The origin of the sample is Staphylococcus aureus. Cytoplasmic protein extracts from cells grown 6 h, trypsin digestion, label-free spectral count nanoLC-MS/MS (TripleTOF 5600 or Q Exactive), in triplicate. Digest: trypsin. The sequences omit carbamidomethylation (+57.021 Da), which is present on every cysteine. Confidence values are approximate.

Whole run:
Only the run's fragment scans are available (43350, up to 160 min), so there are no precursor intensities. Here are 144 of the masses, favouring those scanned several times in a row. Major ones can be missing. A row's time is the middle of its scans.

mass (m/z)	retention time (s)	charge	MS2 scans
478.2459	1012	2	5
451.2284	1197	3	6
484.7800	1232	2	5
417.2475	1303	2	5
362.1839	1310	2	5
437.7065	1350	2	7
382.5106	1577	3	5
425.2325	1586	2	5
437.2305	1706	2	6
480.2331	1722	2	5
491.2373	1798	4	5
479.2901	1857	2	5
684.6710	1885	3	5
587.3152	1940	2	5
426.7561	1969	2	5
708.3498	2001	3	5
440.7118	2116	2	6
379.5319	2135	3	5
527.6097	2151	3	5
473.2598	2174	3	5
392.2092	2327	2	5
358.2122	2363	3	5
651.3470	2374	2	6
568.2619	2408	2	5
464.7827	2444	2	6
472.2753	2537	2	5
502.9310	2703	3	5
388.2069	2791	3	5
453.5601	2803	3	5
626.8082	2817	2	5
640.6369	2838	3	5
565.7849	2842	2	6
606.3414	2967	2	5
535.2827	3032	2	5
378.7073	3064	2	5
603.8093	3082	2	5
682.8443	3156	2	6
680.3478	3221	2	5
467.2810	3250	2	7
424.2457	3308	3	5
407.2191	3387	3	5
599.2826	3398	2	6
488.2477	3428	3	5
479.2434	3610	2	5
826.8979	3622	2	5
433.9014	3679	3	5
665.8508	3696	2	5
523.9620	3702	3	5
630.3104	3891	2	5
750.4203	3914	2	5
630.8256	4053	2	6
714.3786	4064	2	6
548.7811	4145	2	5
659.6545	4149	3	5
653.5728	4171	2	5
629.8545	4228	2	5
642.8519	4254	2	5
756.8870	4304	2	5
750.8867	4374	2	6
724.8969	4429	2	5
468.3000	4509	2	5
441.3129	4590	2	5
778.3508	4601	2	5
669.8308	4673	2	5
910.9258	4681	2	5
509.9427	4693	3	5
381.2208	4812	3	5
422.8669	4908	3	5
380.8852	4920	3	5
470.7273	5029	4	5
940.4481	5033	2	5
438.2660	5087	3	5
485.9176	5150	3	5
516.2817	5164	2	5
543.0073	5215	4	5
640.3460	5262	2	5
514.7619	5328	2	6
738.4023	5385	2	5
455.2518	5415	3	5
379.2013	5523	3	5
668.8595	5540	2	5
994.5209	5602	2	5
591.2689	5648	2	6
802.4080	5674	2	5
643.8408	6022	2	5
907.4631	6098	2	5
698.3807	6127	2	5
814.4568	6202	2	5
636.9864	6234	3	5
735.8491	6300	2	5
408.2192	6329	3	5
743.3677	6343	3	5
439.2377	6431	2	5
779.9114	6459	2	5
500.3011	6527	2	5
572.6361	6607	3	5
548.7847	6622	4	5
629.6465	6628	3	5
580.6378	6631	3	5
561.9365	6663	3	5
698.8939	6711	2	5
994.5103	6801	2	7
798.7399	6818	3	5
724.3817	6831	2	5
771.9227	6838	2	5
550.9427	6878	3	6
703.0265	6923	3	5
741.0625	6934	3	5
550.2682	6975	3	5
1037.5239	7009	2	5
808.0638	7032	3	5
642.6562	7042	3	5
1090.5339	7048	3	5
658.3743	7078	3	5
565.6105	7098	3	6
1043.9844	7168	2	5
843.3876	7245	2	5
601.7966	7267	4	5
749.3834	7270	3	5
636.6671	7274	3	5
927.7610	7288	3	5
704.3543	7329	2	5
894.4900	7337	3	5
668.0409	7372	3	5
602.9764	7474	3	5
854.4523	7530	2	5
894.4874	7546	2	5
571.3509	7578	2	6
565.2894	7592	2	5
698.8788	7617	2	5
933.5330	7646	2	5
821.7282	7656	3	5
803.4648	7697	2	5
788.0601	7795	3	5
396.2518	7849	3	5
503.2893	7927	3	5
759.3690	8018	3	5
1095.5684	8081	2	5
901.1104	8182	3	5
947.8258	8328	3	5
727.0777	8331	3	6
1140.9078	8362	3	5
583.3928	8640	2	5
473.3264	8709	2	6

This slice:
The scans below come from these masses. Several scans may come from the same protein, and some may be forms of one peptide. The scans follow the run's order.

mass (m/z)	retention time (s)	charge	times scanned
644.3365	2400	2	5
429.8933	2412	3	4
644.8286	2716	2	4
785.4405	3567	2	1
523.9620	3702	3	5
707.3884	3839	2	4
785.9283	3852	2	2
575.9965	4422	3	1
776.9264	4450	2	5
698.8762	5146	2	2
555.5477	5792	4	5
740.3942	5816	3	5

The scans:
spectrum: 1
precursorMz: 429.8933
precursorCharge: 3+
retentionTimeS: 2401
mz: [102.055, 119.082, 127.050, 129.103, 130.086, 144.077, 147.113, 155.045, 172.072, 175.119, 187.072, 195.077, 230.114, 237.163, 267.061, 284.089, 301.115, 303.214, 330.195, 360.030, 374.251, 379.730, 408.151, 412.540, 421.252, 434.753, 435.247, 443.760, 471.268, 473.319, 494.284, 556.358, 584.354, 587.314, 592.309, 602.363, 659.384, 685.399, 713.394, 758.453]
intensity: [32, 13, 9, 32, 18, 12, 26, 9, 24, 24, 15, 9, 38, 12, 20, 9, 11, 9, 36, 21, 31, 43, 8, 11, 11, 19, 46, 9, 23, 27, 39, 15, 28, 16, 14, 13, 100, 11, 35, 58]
What it could be:
1) NGETQVGEVAKR - almost certain, 99%
Ions assigned:
102.055,imm. E
144.077,a2
155.045,b2-NH3
172.072,b2
175.119,y1
187.072,int. GE
230.114,int. TQ
237.163,y4++
284.089,b3-NH3
301.115,b3
303.214,y2
330.195,y6++
374.251,y3
379.730,y7++
434.753,y8-H2O++
435.247,y8-NH3++
443.760,y8++
473.319,y4
494.284,y9++
584.354,y5-H2O
587.314,y11++
602.363,y5
659.384,y6
758.453,y7

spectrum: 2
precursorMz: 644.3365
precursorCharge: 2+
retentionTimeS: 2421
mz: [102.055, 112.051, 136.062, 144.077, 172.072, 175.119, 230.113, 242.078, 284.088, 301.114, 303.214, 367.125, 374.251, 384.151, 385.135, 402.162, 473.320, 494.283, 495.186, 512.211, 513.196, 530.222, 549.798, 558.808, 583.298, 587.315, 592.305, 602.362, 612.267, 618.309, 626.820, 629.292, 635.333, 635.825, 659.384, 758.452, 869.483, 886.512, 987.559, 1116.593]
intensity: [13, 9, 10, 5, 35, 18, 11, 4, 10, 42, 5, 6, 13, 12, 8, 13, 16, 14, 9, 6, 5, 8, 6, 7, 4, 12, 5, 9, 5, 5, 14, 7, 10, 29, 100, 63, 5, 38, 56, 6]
Same neutral mass as scan 1, at another charge and at about the same time. Recurring here: that scan's y2, y3, y4, y5, y6, y7, y9++ and y11++.
What it could be:
1) NGETQVGEVAKR - almost certain, 99%
Ions assigned:
102.055,imm. E
144.077,a2
172.072,b2
175.119,y1
230.113,int. TQ
284.088,b3-NH3
301.114,b3
303.214,y2
374.251,y3
384.151,b4-H2O
385.135,b4-NH3
402.162,b4
473.320,y4
494.283,y9++
512.211,b5-H2O
513.196,b5-NH3
530.222,b5
549.798,y10-H2O++
558.808,y10++
587.315,y11++
602.362,y5
612.267,b6-NH3
629.292,b6
635.333,p-H2O++
635.825,p-NH3++
659.384,y6
758.452,y7
869.483,y8-NH3
886.512,y8
987.559,y9
1116.593,y10

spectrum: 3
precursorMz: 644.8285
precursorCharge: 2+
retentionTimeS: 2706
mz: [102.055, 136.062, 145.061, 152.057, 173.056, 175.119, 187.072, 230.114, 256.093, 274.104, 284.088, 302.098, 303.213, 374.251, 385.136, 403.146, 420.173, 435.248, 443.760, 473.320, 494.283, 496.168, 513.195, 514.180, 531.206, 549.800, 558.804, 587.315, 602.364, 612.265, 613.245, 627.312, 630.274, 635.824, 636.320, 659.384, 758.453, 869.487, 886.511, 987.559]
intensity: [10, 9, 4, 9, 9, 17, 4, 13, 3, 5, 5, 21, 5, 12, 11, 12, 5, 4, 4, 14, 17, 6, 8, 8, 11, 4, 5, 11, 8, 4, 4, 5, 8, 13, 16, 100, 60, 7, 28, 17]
Relative to scan 2, this peptide measures about 0.98 Da heavier. The peaks in common include scan 2's y5, y6, y7, y8, y9, y9++, y10++ and y11++. Shifted by that mass: scan 2's b2 to 173.056, b3 to 302.098, b4 to 403.146, b5 to 531.206, b6 to 630.274.
What it could be:
1) N(deam)GETQVGEVAKR - almost certain, 99%
Ions assigned:
102.055,imm. E
145.061,a2
173.056,b2
175.119,y1
187.072,int. GE
230.114,int. TQ
274.104,a3
284.088,b3-H2O
302.098,b3
303.213,y2
374.251,y3
385.136,b4-H2O
403.146,b4
435.248,y8-NH3++
443.760,y8++
473.320,y4
494.283,y9++
513.195,b5-H2O
514.180,b5-NH3
531.206,b5
549.800,y10-H2O++
558.804,y10++
587.315,y11++
602.364,y5
612.265,b6-H2O
613.245,b6-NH3
630.274,b6
635.824,p-H2O++
636.320,p-NH3++
659.384,y6
758.453,y7
869.487,y8-NH3
886.511,y8
987.559,y9

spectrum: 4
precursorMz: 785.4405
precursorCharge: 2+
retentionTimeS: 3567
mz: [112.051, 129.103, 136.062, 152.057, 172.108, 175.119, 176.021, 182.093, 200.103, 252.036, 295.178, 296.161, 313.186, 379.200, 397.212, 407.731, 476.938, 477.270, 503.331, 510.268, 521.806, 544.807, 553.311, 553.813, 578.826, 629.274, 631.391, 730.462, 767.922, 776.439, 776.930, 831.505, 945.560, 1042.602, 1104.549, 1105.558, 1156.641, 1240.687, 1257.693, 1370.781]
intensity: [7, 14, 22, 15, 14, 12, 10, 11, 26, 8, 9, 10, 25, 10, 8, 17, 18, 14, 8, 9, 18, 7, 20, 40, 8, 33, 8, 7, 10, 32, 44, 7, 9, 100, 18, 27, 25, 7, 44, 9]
What it could be:
1) QAITNPNTVQSIKR - almost certain, 99%
Ions assigned:
172.108,a2
175.119,y1
182.093,b2-H2O
200.103,b2
295.178,b3-H2O
296.161,b3-NH3
313.186,b3
397.212,b4-NH3
503.331,y4
510.268,b5-H2O
521.806,y9++
578.826,y10++
631.391,y5
730.462,y6
776.439,p-H2O++
776.930,p-NH3++
831.505,y7
945.560,y8
1042.602,y9
1156.641,y10
1257.693,y11
1370.781,y12

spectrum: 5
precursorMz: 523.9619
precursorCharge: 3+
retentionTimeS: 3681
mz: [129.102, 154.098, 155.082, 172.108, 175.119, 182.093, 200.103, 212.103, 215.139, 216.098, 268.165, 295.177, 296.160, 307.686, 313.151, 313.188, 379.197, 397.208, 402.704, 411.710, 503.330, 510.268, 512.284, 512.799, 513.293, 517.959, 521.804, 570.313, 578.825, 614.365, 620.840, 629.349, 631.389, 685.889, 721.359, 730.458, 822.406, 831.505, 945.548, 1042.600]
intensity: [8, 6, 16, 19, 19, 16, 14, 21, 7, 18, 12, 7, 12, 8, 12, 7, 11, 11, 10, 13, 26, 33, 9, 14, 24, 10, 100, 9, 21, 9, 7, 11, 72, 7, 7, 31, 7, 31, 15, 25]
Same neutral mass as scan 4, at another charge, but 2 min later. The peaks in common include that scan's y4, y5, y6, y7, y8, y9, y9++ and y10++.
What it could be:
1) QAITNPNTVQSIKR - almost certain, 99%
Ions assigned:
172.108,a2
175.119,y1
182.093,b2-H2O
200.103,b2
212.103,int. NP
215.139,int. IT
216.098,int. TN
295.177,b3-H2O
296.160,b3-NH3
307.686,y5-NH3++
313.151,int. TNP
313.188,b3
397.208,b4-NH3
503.330,y4
510.268,b5-H2O
512.799,y9-H2O++
513.293,y9-NH3++
517.959,p-H2O+++
521.804,y9++
570.313,y10-NH3++
578.825,y10++
614.365,y5-NH3
620.840,y11-NH3++
629.349,y11++
631.389,y5
685.889,y12++
721.359,b7-H2O
730.458,y6
822.406,b8-H2O
831.505,y7
945.548,y8
1042.600,y9

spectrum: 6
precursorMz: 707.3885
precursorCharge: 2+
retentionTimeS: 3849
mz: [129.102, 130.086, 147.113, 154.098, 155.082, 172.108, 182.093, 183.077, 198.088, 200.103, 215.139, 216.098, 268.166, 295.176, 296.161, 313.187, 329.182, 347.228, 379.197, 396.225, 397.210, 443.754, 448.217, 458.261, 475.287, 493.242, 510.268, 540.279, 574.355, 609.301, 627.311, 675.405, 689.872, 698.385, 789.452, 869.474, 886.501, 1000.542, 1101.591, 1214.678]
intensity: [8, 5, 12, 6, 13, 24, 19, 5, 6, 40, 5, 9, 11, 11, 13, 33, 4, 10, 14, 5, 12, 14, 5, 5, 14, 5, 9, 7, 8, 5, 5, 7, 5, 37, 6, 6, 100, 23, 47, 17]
Compared with scan 5, this peptide measures about 156.10 Da lighter. Shared peaks include scan 5's b2 and b3. Shifted by that mass: that scan's y4 to 347.228 (y3 here), y5 to 475.287 (y4 here), y6 to 574.355 (y5 here), y7 to 675.405 (y6 here), y8 to 789.452 (y7 here).
What it could be:
1) QAITNPNTVQSIK - almost certain, 99%
Ions assigned:
129.102,y1-H2O
130.086,y1-NH3
147.113,y1
172.108,a2
182.093,b2-H2O
183.077,b2-NH3
198.088,int. TN-H2O
200.103,b2
215.139,int. IT
216.098,int. TN
295.176,b3-H2O
296.161,b3-NH3
313.187,b3
329.182,int. ITN
347.228,y3
396.225,b4-H2O
397.210,b4-NH3
443.754,y8++
458.261,y4-NH3
475.287,y4
510.268,b5-H2O
540.279,int. PNTVQ
574.355,y5
627.311,int. PNTVQS
675.405,y6
698.385,p-H2O++
789.452,y7
869.474,y8-NH3
886.501,y8
1000.542,y9
1101.591,y10
1214.678,y11

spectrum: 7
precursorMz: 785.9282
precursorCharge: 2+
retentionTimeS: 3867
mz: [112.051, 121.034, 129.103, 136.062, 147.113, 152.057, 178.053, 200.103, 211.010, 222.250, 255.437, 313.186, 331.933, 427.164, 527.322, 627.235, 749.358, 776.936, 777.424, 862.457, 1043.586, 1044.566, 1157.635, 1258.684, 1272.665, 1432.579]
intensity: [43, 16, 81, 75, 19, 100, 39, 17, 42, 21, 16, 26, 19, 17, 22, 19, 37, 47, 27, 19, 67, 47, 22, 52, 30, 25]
What it could be:
1) QAITNPN(deam)TVQSIKR - about even, 40%
2) QAITNPNTVQ(deam)SIKR - less likely, 10%
3) other - about even, 50%
The doubt is over which residue is modified.
Ions assigned (top candidate):
200.103,b2
313.186,b3
776.936,p-H2O++
777.424,p-NH3++
1043.586,y9
1157.635,y10
1258.684,y11

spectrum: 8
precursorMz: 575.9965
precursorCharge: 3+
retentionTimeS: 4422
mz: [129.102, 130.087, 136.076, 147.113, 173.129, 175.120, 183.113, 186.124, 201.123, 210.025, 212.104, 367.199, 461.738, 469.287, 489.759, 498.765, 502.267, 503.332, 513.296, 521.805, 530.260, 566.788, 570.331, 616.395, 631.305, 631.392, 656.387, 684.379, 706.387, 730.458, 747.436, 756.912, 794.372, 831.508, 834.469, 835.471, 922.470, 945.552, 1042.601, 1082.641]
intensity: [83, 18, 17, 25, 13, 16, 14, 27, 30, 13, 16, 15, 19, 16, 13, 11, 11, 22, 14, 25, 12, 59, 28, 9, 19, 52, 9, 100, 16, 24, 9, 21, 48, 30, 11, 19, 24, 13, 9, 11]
Relative to scan 4, the neutral mass is about 156.10 Da heavier. The peaks in common include scan 4's y1, y4, y5, y6, y7, y8, y9 and y9++. Moved by the same mass: that scan's b3 to 469.287 (b4 here).
What it could be:
1) RQAITNPNTVQSIKR - almost certain, 99%
Ions assigned:
175.120,y1
469.287,b4
489.759,b9-H2O++
498.765,b9++
503.332,y4
513.296,y9-NH3++
521.805,y9++
570.331,b5
631.392,y5
656.387,a6
684.379,b6
730.458,y6
831.508,y7
945.552,y8
1042.601,y9
Further peaks fit a co-eluting peptide: EVKYTYGYK [z=2] - y1 147.113, y3 367.199, y4 530.260, y6 794.372, y7 922.470

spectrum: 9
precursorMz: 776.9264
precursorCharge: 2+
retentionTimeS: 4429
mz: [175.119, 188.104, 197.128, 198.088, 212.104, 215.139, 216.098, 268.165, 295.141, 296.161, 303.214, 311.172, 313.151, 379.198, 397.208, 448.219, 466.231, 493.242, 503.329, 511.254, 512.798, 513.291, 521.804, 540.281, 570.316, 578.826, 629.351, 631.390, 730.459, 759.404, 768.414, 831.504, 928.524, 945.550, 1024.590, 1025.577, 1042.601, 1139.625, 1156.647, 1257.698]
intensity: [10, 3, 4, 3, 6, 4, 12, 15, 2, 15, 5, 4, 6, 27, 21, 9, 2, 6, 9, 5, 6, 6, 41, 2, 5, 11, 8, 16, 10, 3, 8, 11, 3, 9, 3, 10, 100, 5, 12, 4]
Against scan 5, the neutral mass is about 17.03 Da lighter. Recurring here: that scan's y5, y6, y7, y8, y9, y9++, y10++ and y11++. Moved by the same mass: that scan's b3 to 296.161.
What it could be:
1) (pyro)-QAITNPNTVQSIKR - almost certain, 99%
Ions assigned:
175.119,y1
188.104,int. TN-CO
197.128,int. IT-H2O
198.088,int. TN-H2O
212.104,int. NP
215.139,int. IT
216.098,int. TN
268.165,a3
295.141,int. TNP-H2O
296.161,b3
303.214,y2
313.151,int. TNP
379.198,b4-H2O
397.208,b4
493.242,b5-H2O
503.329,y4
511.254,b5
512.798,y9-H2O++
513.291,y9-NH3++
521.804,y9++
540.281,int. PNTVQ
570.316,y10-NH3++
578.826,y10++
629.351,y11++
631.390,y5
730.459,y6
768.414,p-NH3++
831.504,y7
928.524,y8-NH3
945.550,y8
1024.590,y9-H2O
1025.577,y9-NH3
1042.601,y9
1139.625,y10-NH3
1156.647,y10
1257.698,y11

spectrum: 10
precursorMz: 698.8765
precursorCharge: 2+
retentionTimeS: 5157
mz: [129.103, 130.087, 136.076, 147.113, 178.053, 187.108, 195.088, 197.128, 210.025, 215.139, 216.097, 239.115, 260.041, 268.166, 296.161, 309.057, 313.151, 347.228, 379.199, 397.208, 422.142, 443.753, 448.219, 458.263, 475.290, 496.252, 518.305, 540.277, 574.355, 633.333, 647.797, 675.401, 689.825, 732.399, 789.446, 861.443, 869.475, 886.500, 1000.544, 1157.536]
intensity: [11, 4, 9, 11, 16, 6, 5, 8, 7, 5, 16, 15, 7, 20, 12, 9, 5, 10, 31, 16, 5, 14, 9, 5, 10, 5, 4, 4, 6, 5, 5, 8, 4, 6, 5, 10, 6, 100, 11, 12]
Against scan 6, the neutral mass is about 17.02 Da lighter. Recurring here: scan 6's y3, y4, y5, y6, y7, y8, y8++ and y9. Moved by the same mass: scan 6's b3 to 296.161.
What it could be:
1) (pyro)-QAITNPNTVQSIK - almost certain, 99%
Ions assigned:
129.103,y1-H2O
130.087,y1-NH3
147.113,y1
197.128,int. IT-H2O
215.139,int. IT
216.097,int. TN
268.166,a3
296.161,b3
313.151,int. TNP
347.228,y3
379.199,b4-H2O
397.208,b4
443.753,y8++
458.263,y4-NH3
475.290,y4
540.277,int. PNTVQ
574.355,y5
675.401,y6
789.446,y7
869.475,y8-NH3
886.500,y8
1000.544,y9

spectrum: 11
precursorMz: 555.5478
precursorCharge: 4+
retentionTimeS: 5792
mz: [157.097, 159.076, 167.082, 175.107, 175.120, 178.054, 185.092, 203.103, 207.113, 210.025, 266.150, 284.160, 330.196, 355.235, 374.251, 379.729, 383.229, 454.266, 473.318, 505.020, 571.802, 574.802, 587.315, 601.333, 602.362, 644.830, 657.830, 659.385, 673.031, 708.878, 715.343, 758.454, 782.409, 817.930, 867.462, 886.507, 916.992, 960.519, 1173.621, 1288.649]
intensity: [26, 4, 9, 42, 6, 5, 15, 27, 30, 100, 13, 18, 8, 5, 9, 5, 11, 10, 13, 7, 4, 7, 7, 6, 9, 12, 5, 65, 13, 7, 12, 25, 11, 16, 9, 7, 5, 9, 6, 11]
Against scan 3, this peptide measures about 930.52 Da heavier. The peaks in common include scan 3's y1, y3, y4, y5, y6, y7, y8 and y11++.
What it could be:
1) TTPSVVAFKN(deam)GETQVGEVAKR - almost certain, 99%
Ions assigned:
157.097,int. VG
175.107,a2
175.120,y1
185.092,b2-H2O
203.103,b2
266.150,int. PSV-H2O
284.160,int. PSV
330.196,y6++
374.251,y3
379.729,y7++
383.229,int. PSVV
454.266,int. PSVVA
473.318,y4
505.020,y19++++
587.315,y11++
601.333,int. PSVVAF
602.362,y5
644.830,y12++
659.385,y6
673.031,y19+++
708.878,y13++
758.454,y7
782.409,y14++
817.930,y15++
867.462,y16++
886.507,y8
916.992,y17++
960.519,y18++
1173.621,y11
1288.649,y12

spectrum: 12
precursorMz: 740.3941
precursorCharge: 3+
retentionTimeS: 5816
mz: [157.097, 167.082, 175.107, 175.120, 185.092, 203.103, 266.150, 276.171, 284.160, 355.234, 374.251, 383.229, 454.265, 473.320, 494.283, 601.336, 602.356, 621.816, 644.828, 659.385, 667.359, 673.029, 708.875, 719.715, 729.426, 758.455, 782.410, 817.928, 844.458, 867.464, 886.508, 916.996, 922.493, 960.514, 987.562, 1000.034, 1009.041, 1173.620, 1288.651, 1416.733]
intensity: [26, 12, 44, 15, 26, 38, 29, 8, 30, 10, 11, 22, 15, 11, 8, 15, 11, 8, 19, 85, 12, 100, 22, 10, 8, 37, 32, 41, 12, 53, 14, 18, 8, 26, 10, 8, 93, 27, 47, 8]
Same neutral mass as scan 11, in a different charge state and at about the same time. Recurring here: scan 11's y12++, y13++, y14++, y15++, y16++, y17++, y18++ and y19+++.
What it could be:
1) TTPSVVAFKN(deam)GETQVGEVAKR - almost certain, 99%
Ions assigned:
157.097,int. VG
175.107,a2
175.120,y1
185.092,b2-H2O
203.103,b2
266.150,int. PSV-H2O
276.171,int. FK
284.160,int. PSV
374.251,y3
383.229,int. PSVV
454.265,int. PSVVA
473.320,y4
494.283,y9++
601.336,int. PSVVAF
602.356,y5
644.828,y12++
659.385,y6
673.029,y19+++
708.875,y13++
758.455,y7
782.410,y14++
817.928,y15++
867.464,y16++
886.508,y8
916.996,y17++
960.514,y18++
987.562,y9
1000.034,y19-H2O++
1009.041,y19++
1173.620,y11
1288.651,y12
1416.733,y13

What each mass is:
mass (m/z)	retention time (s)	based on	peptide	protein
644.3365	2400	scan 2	NGETQVGEVAKR	dnaK
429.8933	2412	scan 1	NGETQVGEVAKR	dnaK
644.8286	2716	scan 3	N(deam)GETQVGEVAKR	dnaK
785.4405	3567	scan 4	QAITNPNTVQSIKR	dnaK
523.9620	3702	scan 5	QAITNPNTVQSIKR	dnaK
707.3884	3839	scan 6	QAITNPNTVQSIK	dnaK
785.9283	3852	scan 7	QAITNPN(deam)TVQSIKR (only a guess)	dnaK, if the peptide is right
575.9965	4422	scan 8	RQAITNPNTVQSIKR	dnaK
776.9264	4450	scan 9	(pyro)-QAITNPNTVQSIKR	dnaK
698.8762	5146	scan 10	(pyro)-QAITNPNTVQSIK	dnaK
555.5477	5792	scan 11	TTPSVVAFKN(deam)GETQVGEVAKR	dnaK
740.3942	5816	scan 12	TTPSVVAFKN(deam)GETQVGEVAKR	dnaK

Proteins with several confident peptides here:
- Scans 1, 2, 3, 4, 5, 6, 8, 9, 10, 11 and 12: 5 peptides of Chaperone protein DnaK (dnaK, P64407). These scans cover residues 35-69 of its 610 residues. Scan 7 may belong here too.